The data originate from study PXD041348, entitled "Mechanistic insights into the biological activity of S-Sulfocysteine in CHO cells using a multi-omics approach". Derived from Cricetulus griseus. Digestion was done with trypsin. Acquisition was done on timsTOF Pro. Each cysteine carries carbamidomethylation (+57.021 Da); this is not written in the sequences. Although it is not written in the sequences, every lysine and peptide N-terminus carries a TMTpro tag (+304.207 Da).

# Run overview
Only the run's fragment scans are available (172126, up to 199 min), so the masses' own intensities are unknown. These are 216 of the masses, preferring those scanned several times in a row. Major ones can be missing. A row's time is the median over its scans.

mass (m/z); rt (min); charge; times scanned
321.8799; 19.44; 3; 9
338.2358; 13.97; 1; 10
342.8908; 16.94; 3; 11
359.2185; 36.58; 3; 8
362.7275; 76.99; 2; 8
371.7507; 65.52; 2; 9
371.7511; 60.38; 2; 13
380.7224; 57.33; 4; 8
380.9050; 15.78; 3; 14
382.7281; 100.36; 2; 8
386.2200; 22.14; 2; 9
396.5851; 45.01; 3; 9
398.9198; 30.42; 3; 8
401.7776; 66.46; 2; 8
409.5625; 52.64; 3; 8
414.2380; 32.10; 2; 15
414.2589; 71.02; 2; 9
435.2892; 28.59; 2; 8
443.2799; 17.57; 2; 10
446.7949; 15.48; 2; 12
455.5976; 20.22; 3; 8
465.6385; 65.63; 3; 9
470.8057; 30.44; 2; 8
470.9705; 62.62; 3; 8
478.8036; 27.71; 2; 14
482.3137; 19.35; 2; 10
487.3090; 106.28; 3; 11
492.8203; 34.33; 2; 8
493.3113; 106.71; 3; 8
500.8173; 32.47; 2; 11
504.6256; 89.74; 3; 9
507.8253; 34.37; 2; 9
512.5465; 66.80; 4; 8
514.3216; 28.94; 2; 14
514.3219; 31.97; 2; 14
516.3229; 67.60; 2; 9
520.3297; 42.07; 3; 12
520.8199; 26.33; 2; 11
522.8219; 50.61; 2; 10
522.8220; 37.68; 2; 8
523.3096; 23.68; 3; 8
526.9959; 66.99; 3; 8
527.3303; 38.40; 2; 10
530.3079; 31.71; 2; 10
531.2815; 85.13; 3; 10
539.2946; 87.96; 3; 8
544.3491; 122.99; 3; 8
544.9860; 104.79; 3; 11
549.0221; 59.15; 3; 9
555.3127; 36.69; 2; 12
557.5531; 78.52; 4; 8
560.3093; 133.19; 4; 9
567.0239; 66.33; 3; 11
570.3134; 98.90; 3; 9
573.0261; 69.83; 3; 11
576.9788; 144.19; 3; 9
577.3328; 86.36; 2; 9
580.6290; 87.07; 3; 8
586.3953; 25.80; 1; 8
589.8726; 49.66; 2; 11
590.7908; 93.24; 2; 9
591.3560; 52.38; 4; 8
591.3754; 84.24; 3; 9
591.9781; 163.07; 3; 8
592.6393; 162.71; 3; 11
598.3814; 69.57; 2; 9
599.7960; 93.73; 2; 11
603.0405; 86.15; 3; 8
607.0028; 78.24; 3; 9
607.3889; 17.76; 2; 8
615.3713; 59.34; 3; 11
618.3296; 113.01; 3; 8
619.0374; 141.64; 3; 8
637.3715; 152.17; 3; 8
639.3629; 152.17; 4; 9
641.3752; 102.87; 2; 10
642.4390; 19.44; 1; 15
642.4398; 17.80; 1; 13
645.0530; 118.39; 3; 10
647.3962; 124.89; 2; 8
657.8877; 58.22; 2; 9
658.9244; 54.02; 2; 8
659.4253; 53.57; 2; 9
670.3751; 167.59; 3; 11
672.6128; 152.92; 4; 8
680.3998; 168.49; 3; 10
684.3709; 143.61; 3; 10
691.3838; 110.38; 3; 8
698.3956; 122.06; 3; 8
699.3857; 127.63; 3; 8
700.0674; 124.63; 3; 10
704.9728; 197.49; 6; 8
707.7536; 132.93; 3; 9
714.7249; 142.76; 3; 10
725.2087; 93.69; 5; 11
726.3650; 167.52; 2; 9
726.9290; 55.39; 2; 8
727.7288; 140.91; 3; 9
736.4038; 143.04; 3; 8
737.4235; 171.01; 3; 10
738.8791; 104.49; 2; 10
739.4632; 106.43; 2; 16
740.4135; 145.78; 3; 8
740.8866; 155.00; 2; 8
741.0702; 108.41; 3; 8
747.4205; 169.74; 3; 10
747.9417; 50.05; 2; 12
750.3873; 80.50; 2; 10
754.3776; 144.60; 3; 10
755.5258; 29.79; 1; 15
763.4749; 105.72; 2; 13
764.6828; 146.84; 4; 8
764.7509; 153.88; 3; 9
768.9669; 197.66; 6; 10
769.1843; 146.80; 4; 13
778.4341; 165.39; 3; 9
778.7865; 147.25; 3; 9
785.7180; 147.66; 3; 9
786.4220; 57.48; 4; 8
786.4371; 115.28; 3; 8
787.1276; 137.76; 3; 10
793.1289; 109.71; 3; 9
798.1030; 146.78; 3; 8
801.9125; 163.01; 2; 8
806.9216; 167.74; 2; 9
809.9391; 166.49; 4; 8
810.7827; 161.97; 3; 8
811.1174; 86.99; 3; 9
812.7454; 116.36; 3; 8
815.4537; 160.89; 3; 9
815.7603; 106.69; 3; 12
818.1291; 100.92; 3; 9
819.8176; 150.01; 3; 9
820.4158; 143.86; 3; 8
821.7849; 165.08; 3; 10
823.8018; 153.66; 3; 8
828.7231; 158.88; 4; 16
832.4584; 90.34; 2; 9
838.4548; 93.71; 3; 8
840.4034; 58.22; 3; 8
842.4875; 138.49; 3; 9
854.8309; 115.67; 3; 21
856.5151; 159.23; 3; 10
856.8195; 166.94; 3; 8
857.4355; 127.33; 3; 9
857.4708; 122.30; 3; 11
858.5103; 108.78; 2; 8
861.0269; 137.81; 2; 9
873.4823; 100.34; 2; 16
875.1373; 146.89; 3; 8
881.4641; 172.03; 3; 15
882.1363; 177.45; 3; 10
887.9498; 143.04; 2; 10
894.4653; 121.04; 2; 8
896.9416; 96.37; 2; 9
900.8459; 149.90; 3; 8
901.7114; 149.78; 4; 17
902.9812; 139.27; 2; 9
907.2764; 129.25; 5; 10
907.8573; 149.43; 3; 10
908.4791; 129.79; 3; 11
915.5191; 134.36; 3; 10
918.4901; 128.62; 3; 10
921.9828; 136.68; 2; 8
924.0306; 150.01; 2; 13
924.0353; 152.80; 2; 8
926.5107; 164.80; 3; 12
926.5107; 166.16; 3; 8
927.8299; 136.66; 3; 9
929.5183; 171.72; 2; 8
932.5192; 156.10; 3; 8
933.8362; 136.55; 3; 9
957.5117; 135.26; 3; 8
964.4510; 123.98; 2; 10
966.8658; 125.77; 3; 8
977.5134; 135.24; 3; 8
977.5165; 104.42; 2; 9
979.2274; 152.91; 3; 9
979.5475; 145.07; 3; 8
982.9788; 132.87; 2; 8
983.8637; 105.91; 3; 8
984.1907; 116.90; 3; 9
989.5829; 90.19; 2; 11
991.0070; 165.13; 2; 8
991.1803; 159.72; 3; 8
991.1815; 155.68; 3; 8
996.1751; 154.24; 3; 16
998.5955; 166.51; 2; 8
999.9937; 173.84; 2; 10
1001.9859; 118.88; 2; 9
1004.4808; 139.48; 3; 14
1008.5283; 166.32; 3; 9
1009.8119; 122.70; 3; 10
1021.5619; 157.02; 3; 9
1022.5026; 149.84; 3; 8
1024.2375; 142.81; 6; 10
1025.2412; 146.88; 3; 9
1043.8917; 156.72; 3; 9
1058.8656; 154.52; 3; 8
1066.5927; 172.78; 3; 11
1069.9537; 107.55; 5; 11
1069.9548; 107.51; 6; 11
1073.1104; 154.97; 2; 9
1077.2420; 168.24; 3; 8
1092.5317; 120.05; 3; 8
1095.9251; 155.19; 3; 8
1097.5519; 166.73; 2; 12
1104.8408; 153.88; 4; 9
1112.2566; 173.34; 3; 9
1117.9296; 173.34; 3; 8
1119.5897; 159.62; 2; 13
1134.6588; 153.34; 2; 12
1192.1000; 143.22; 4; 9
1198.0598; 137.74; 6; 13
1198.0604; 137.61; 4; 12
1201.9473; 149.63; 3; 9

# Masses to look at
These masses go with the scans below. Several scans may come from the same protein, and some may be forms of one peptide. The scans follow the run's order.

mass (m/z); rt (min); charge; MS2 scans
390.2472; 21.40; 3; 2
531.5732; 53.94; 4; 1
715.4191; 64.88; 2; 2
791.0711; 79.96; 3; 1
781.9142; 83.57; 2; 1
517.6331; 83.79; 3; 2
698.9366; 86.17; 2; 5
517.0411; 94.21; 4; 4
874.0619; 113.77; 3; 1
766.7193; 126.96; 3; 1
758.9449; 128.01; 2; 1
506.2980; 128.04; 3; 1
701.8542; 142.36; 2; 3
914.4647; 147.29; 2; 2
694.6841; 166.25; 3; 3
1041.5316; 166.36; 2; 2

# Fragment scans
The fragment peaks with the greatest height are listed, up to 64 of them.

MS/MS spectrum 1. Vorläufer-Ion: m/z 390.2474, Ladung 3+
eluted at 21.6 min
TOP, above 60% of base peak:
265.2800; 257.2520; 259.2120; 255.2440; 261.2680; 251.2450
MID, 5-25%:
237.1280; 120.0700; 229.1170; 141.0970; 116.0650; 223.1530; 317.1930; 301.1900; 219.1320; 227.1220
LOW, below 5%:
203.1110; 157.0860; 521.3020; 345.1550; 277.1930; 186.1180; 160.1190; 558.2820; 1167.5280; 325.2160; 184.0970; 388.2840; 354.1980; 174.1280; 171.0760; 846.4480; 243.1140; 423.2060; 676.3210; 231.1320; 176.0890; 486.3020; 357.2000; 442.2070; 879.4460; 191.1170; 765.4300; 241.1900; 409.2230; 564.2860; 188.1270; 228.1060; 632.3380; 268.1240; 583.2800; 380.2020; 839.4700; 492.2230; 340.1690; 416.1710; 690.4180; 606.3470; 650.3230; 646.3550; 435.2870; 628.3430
Assigned peaks: none
Possible sequences: none found

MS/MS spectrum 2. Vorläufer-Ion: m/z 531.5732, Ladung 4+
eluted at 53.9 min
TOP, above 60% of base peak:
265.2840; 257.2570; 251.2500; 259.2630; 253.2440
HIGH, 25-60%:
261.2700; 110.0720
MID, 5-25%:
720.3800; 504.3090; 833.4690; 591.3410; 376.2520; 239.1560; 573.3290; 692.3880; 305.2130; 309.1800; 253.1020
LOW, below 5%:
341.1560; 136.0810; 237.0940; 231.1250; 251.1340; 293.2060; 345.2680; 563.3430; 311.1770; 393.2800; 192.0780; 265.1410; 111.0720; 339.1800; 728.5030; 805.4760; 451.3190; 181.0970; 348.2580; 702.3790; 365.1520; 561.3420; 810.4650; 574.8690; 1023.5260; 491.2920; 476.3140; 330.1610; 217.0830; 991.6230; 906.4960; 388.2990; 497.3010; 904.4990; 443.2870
Assigned peaks: 110.07 = imm. H, 720.38 = b4, 504.31 = b2, 833.47 = b5, 591.34 = b3, 376.25 = b1, 573.33 = b3-H2O, 692.39 = a4, 305.21 = whole tag, 563.34 = a3, 805.48 = a5, 451.32 = y1, 348.26 = a1, 702.38 = b4-H2O, 574.87 = y4++, 476.31 = a2, 904.50 = b6
Possible sequences:
1. AQSELAAHQKK [confident]
From: Proteasome subunit alpha type (Psma1, A0A8C2MK46)

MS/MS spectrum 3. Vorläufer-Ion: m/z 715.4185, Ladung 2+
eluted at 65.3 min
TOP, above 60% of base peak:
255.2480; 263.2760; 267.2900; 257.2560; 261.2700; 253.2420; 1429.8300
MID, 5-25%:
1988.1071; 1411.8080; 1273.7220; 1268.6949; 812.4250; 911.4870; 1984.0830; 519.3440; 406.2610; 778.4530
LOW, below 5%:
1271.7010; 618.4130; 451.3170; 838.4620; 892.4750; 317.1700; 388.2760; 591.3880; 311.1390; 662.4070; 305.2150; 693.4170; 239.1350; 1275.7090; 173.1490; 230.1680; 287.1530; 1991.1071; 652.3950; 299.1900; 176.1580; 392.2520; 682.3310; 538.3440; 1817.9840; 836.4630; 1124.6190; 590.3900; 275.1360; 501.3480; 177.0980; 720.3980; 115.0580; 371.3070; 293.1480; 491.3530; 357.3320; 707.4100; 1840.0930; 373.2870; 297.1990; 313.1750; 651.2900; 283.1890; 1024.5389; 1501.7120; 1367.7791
Assigned peaks: 1429.83 = p, 812.43 = y4, 911.49 = y5, 519.34 = b2, 406.26 = b1, 778.45 = b4, 618.41 = b3, 451.32 = y1, 892.48 = b5, 305.22 = whole tag, 652.40 = y3, 538.34 = y2, 491.35 = a2
Possible sequences:
1. TIVCNSK [likely]
From: Galectin-1 (LGALS1, P48538), if the peptide is right

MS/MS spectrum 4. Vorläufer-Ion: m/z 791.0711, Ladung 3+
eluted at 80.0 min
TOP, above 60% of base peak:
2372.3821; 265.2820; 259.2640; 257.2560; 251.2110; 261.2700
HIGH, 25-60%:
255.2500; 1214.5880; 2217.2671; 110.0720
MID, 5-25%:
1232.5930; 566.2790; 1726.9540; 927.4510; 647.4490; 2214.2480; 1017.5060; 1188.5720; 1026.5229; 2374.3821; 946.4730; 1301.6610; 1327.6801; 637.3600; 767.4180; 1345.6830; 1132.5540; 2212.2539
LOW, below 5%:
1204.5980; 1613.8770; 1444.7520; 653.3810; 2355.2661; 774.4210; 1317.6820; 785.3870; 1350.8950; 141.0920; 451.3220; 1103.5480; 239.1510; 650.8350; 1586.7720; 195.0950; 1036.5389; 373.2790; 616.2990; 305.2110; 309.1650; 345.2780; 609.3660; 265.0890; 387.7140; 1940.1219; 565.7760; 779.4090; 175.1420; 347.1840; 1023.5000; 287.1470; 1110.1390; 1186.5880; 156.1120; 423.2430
Assigned peaks: 1214.59 = b9-H2O, 110.07 = imm. H, 1232.59 = b9, 566.28 = b8++, 927.45 = y5, 1017.51 = b7, 1026.52 = y6, 946.47 = b6, 1327.68 = b10-H2O, 637.36 = b3, 767.42 = y4, 1345.68 = b10, 1204.60 = a9, 1444.75 = b11, 653.38 = y3, 774.42 = b4, 1317.68 = a10, 785.39 = p-NH3+++, 1586.77 = b12-H2O, 609.37 = a3, 387.71 = b4++
Possible sequences:
1. FNAHGDANTIVCNSKD [confident]
From: Galectin-1 (LGALS1, P48538)

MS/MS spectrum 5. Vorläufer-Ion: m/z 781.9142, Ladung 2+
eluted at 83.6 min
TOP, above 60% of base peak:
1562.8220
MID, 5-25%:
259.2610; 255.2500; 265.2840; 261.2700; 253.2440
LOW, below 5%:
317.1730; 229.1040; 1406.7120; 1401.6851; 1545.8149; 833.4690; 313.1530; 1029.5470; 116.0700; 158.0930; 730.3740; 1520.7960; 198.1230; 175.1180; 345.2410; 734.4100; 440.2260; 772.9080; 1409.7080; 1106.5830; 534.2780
Assigned peaks: 1562.82 = p, 833.47 = b5, 1029.55 = y9, 158.09 = y1-NH3, 730.37 = y6, 175.12 = y1, 734.41 = b4, 440.23 = y4-NH3, 772.91 = p-H2O++, 1106.58 = b7, 534.28 = b2
Possible sequences:
1. NDVTVWSPQGR [probable]
From: Proteasome subunit alpha type (Psma1, A0A8C2MK46)

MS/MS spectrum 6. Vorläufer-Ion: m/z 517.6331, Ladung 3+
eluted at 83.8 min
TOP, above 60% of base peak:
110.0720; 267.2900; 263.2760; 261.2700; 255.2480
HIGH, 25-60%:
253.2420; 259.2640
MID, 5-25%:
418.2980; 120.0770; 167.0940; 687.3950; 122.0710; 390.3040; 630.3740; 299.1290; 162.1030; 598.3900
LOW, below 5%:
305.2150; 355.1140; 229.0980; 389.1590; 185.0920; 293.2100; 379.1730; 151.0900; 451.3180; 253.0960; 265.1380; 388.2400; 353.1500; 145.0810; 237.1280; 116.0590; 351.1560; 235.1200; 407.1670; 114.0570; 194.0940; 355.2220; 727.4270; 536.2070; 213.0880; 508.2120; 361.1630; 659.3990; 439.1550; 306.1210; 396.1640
Assigned peaks: 110.07 = imm. H, 418.30 = b1, 687.40 = b4, 390.30 = a1, 630.37 = b3, 598.39 = y2, 305.22 = whole tag, 451.32 = y1, 407.17 = int. PDGH, 727.43 = y3, 536.21 = int. PDGHE, 659.40 = a4, 439.16 = int. DGHE
Possible sequences:
1. LPDGHEFK [confident]
From: Galectin-1 (LGALS1, P48538)

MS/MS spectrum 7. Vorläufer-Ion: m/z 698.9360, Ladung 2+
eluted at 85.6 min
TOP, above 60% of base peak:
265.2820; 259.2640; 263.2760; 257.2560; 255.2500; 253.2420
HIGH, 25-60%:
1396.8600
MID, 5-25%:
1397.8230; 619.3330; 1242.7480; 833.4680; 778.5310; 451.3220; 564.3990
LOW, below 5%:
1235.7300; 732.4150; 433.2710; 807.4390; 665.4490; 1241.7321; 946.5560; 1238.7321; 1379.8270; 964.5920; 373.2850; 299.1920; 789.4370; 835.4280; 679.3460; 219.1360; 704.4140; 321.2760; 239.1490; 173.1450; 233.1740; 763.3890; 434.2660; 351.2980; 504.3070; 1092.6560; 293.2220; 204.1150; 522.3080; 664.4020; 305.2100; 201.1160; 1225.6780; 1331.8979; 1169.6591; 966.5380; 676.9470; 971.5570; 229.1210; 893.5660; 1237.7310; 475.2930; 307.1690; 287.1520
Assigned peaks: 1396.86 = p, 619.33 = b3, 833.47 = b5, 778.53 = y4, 451.32 = y1, 564.40 = y2, 732.42 = b4, 433.27 = b1, 665.45 = y3, 946.56 = b6, 964.59 = y6, 504.31 = b2, 305.21 = whole tag, 893.57 = y5
Possible sequences:
1. QADLTIK [likely]
From: Galectin-1 (LGALS1, P48538), if the peptide is right

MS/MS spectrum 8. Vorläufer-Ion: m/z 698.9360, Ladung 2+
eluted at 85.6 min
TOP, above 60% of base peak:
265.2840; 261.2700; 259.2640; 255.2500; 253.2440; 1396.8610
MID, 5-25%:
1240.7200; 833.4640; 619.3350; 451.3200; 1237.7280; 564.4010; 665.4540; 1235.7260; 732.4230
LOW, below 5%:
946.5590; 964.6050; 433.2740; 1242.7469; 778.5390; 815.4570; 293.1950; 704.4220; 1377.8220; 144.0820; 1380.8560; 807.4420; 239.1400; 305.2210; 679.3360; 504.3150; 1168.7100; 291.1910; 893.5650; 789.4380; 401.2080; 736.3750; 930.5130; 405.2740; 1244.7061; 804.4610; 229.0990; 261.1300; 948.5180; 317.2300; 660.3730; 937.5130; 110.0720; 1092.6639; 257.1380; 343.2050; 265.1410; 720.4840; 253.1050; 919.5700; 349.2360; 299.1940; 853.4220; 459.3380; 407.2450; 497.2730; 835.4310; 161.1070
Assigned peaks: 1396.86 = p, 833.46 = b5, 619.34 = b3, 451.32 = y1, 564.40 = y2, 665.45 = y3, 732.42 = b4, 946.56 = b6, 964.61 = y6, 433.27 = b1, 778.54 = y4, 815.46 = b5-H2O, 504.32 = b2, 893.57 = y5, 405.27 = a1
Possible sequences:
1. QADLTIK [probable]
From: Galectin-1 (LGALS1, P48538)

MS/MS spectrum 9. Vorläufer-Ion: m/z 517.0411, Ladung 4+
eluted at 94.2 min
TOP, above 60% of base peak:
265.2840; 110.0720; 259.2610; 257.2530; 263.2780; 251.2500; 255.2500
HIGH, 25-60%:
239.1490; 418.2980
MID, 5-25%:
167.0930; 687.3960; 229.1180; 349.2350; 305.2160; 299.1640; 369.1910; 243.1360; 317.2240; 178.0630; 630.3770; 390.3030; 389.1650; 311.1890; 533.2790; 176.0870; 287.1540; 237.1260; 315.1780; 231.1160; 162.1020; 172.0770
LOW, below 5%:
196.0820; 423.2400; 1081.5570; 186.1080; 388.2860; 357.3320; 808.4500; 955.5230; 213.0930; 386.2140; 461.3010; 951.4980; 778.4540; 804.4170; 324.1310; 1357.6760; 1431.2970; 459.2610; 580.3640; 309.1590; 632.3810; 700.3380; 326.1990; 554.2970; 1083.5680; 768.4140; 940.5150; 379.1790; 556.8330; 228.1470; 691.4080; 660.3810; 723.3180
Relative to scan 6, this peptide measures about 514.26 Da heavier. Recurring here: that scan's b1, b3 and b4.
Assigned peaks: 110.07 = imm. H, 418.30 = b1, 687.40 = b4, 305.22 = whole tag, 369.19 = y3-NH3, 630.38 = b3, 390.30 = a1, 533.28 = y4, 386.21 = y3, 556.83 = y6++
Possible sequences:
1. LPDGHEFKFPNR [confident]
From: Galectin-1 (LGALS1, P48538)

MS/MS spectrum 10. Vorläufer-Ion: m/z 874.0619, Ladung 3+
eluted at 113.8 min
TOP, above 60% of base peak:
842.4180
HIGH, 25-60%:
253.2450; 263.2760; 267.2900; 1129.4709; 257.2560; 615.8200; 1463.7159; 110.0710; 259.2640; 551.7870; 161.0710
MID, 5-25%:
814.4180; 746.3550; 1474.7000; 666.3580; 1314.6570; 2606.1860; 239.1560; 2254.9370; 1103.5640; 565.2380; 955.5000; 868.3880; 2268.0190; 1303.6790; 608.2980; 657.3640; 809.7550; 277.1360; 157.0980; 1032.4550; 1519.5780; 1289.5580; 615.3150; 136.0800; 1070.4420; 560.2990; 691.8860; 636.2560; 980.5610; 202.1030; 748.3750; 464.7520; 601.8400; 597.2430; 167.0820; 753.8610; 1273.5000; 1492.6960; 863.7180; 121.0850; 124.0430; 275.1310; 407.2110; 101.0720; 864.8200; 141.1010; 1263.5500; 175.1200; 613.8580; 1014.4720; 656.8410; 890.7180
Assigned peaks: 842.42 = b5, 1129.47 = y9, 615.82 = b8++, 110.07 = imm. H, 551.79 = b7++, 814.42 = a5, 746.36 = b10++, 1474.70 = b10-NH3, 1314.66 = b9-NH3, 565.24 = y9++, 955.50 = b6, 868.39 = p-NH3+++, 2268.02 = b17-H2O, 608.30 = b3, 636.26 = y10-H2O++, 597.24 = y4, 101.07 = imm. Q, 175.12 = y1
Possible sequences:
1. DMGPHIFQTCPSANYFDCR [probable]
From: Proteasome subunit alpha type (Psma1, A0A8C2MK46)

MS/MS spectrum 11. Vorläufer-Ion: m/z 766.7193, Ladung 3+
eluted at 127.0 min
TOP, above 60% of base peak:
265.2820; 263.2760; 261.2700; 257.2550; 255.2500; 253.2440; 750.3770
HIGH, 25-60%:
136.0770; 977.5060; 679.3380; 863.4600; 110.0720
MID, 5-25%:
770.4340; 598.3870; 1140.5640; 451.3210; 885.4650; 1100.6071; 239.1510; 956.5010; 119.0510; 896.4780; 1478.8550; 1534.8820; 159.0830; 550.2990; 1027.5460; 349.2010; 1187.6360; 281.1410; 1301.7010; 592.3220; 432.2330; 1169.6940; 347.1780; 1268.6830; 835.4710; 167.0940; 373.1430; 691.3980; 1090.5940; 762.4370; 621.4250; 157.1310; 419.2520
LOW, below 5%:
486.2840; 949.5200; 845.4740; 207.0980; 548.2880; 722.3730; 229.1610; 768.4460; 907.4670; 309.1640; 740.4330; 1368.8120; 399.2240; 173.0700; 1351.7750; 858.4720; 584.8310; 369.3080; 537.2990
Assigned peaks: 750.38 = b4, 136.08 = imm. Y, 977.51 = b6, 679.34 = b3, 863.46 = b5, 770.43 = y4, 598.39 = y2, 1140.56 = b7, 451.32 = y1, 885.47 = y5, 956.50 = y6, 550.30 = b2, 1027.55 = y7, 835.47 = a5, 419.25 = b1
Possible sequences:
1. NMEAINYMAADGDFK [confident]
From: Galectin-1 (LGALS1, P48538)

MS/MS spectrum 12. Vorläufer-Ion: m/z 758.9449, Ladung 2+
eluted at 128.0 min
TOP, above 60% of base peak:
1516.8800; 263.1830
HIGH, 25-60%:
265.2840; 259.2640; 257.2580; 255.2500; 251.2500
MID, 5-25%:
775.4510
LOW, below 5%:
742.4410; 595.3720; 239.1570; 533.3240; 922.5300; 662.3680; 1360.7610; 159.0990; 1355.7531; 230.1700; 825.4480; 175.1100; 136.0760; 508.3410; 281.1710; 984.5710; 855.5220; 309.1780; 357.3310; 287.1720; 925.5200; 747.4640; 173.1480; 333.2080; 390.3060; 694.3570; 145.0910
Assigned peaks: 1516.88 = p, 775.45 = b4, 742.44 = y4, 595.37 = y3, 533.32 = b2, 662.37 = b3, 508.34 = y2, 984.57 = y6, 855.52 = y5, 390.31 = a1
Possible sequences:
1. IDELFSGK [probable]
From: Tetraspanin (Cd81, G3HXZ3)

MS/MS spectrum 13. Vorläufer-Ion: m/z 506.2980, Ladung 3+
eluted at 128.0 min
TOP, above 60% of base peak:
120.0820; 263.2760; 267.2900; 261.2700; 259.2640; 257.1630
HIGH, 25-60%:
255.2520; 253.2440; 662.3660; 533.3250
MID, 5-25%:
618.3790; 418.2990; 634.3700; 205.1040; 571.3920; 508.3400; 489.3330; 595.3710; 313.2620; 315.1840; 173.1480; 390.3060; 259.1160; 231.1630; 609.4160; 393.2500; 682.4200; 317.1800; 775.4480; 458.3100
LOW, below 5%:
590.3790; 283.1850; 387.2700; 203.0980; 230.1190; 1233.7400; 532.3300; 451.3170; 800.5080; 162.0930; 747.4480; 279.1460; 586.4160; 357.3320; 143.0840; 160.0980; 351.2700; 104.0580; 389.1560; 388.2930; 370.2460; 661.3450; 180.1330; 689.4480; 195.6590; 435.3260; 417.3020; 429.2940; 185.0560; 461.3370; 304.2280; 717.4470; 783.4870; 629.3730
The same neutral mass as scan 12, in a different charge state and at about the same time. Shared peaks include that scan's b2, b3, b4, y2 and y3.
Assigned peaks: 120.08 = imm. F, 662.37 = b3, 533.33 = b2, 418.30 = b1, 634.37 = a3, 508.34 = y2, 595.37 = y3, 390.31 = a1, 775.45 = b4, 451.32 = y1
Possible sequences:
1. IDELFSGK [confident]
From: Tetraspanin (Cd81, G3HXZ3)
Probably mixed in: LAEVTQIAIVR, 3+, precursor 506.32. Ions: 387.27 = y3, 458.31 = y4, 489.33 = b2, 571.39 = y5, 618.38 = b3, 717.45 = b4

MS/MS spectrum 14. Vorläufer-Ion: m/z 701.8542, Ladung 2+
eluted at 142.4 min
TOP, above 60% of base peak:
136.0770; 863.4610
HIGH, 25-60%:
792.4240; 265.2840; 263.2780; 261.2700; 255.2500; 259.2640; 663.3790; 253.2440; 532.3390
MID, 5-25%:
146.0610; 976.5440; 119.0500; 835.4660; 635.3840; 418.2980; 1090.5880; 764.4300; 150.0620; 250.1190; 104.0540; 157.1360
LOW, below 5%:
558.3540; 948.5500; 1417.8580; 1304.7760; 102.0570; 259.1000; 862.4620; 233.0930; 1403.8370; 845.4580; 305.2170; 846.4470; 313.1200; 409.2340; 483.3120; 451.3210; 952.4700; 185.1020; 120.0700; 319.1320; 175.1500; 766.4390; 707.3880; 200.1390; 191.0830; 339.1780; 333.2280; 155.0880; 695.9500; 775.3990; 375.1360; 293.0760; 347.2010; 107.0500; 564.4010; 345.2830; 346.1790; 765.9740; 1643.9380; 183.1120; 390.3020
Assigned peaks: 136.08 = imm. Y, 863.46 = b5, 792.42 = b4, 663.38 = b3, 532.34 = b2, 976.54 = b6, 835.47 = a5, 635.38 = a3, 418.30 = b1, 1090.59 = b7, 764.43 = a4, 104.05 = imm. M, 948.55 = a6, 845.46 = b5-H2O, 313.12 = y2, 775.40 = b4-NH3, 375.14 = int. NME, 390.30 = a1
Possible sequences:
1. LNMEAINYM [confident]
From: Galectin-1 (LGALS1, P48538)

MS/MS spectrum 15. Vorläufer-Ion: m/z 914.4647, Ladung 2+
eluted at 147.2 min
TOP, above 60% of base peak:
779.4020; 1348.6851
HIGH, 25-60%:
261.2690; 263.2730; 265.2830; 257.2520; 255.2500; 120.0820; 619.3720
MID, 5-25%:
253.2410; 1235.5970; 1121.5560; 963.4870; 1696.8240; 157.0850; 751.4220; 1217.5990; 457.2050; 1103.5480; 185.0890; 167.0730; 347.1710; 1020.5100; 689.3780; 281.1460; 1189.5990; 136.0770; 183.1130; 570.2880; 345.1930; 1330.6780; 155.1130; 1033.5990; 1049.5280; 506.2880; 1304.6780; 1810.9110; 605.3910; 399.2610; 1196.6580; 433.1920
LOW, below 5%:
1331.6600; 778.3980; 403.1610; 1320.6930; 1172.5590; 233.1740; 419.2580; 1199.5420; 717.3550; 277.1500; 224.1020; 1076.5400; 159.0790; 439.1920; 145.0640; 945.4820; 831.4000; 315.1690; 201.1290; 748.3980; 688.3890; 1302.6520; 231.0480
Assigned peaks: 779.40 = b4, 1348.69 = b10, 120.08 = imm. F, 619.37 = b3, 1235.60 = b9, 1121.56 = b8, 963.49 = b6, 1696.82 = b13, 1217.60 = b9-H2O, 457.21 = int. PSGTN, 1103.55 = b8-H2O, 1020.51 = b7, 570.29 = int. PSGTNI, 1330.68 = b10-H2O, 1049.53 = y10, 506.29 = b2, 1331.66 = b10-NH3, 1320.69 = a10, 419.26 = b1, 945.48 = b6-H2O, 315.17 = y3-H2O
Possible sequences:
1. NSLCPSGTNIFNSL [confident]
From: Tetraspanin (Cd81, G3HXZ3)

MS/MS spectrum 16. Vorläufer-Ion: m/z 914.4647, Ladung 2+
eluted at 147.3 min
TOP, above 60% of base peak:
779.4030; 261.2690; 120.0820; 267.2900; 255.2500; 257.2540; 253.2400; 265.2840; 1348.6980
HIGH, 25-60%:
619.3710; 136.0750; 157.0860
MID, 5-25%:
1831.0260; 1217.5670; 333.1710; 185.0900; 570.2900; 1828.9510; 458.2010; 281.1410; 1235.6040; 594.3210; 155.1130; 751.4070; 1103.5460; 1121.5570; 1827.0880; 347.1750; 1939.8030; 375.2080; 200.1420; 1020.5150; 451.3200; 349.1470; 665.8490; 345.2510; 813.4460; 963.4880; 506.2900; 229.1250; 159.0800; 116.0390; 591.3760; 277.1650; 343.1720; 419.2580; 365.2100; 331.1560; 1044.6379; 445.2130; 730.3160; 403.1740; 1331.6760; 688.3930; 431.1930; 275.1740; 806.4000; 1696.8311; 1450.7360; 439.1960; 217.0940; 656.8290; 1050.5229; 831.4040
Same precursor as scan 15 and at about the same time. Shared peaks include that scan's b3, b4, b6, b7, b8, b9, b10 and b13.
Assigned peaks: 779.40 = b4, 120.08 = imm. F, 1348.70 = b10, 619.37 = b3, 570.29 = int. PSGTNI, 1235.60 = b9, 751.41 = a4, 1103.55 = b8-H2O, 1121.56 = b8, 1020.52 = b7, 963.49 = b6, 506.29 = b2, 591.38 = a3, 419.26 = b1, 1331.68 = b10-NH3, 1696.83 = b13
Possible sequences:
1. NSLCPSGTNIFNSL [confident]
From: Tetraspanin (Cd81, G3HXZ3)

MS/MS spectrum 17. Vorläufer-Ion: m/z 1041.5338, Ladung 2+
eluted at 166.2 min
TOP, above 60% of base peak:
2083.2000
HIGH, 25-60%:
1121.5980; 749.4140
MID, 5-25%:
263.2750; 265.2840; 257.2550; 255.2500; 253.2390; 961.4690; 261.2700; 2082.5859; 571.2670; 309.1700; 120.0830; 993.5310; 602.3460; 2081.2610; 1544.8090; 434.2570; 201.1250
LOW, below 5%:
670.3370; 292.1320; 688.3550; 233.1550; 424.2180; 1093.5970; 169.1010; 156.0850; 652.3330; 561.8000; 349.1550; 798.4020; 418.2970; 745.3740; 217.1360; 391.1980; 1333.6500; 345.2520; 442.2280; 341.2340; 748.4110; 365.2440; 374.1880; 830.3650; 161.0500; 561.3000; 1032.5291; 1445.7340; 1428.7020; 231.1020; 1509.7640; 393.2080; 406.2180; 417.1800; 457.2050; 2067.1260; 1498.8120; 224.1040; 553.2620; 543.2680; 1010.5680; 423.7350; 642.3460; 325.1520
Assigned peaks: 1121.60 = b7, 749.41 = b4, 961.47 = y9, 571.27 = int. PGSTVE, 120.08 = imm. F, 993.53 = b6, 602.35 = b3, 1544.81 = b12-H2O, 434.26 = b1, 292.13 = y2, 1093.60 = a7, 391.20 = y3, 1333.65 = y12, 442.23 = int. PGSTV, 1032.53 = p-H2O++, 1445.73 = b11-H2O
Possible sequences:
1. EPAFPFQPGSTVEVCI [probable]
From: Galectin-1 (LGALS1, P48538)

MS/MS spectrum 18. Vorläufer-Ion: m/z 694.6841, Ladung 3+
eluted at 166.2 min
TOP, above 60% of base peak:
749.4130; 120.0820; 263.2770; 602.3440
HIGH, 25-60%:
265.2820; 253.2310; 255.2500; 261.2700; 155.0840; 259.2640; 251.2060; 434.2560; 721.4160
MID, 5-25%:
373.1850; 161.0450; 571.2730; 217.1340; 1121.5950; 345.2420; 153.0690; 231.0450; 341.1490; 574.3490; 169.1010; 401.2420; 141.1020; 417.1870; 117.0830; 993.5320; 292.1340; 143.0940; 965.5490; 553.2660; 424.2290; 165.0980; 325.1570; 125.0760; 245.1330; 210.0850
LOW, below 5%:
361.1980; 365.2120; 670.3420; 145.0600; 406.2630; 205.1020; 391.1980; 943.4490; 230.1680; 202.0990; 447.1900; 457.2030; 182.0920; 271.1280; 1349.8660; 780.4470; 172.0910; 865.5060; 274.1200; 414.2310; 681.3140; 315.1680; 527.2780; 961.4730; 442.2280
The same neutral mass as scan 17, at another charge and at about the same time. Shared peaks include that scan's b1, b3, b4, b6, b7, y2, y3 and y9.
Assigned peaks: 749.41 = b4, 120.08 = imm. F, 602.34 = b3, 434.26 = b1, 721.42 = a4, 373.19 = int. PFQ, 571.27 = int. PGSTVE, 1121.60 = b7, 574.35 = a3, 993.53 = b6, 292.13 = y2, 406.26 = a1, 391.20 = y3, 943.45 = y9-H2O, 274.12 = y2-H2O, 961.47 = y9, 442.23 = int. PGSTV
Possible sequences:
1. EPAFPFQPGSTVEVCI [likely]
From: Galectin-1 (LGALS1, P48538), if the peptide is right

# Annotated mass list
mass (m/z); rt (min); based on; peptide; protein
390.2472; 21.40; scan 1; unknown; -
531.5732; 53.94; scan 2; AQSELAAHQKK; Psma1
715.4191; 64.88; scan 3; TIVCNSK (uncertain); LGALS1, if the peptide is right
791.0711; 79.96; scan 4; FNAHGDANTIVCNSKD; LGALS1
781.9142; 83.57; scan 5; NDVTVWSPQGR; Psma1
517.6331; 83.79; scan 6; LPDGHEFK; LGALS1
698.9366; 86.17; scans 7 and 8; QADLTIK; LGALS1
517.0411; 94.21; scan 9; LPDGHEFKFPNR; LGALS1
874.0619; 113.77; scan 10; DMGPHIFQTCPSANYFDCR; Psma1
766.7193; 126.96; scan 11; NMEAINYMAADGDFK; LGALS1
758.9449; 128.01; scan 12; IDELFSGK; Cd81
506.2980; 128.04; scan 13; IDELFSGK; Cd81
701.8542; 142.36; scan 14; LNMEAINYM; LGALS1
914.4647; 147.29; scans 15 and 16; NSLCPSGTNIFNSL; Cd81
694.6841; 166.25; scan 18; EPAFPFQPGSTVEVCI (uncertain); LGALS1, if the peptide is right
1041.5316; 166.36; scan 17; EPAFPFQPGSTVEVCI; LGALS1

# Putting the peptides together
- Scans 2, 5 and 10: 3 peptides of Proteasome subunit alpha type (Psma1, A0A8C2MK46). These scans cover residues 12-22, 56-66 and 143-161 of its 267 residues.
- Scans 4, 6, 8, 9, 11, 14 and 17: 7 peptides of Galectin-1 (LGALS1, P48538). These scans cover residues 50-65, 75-90 and 94-128 of its 135 residues. Scans 3, 7 and 18 may belong here too.
- Scans 12, 13, 15 and 16: 2 peptides of Tetraspanin (Cd81, G3HXZ3). These scans cover residues 172-185 and 194-201 of its 236 residues.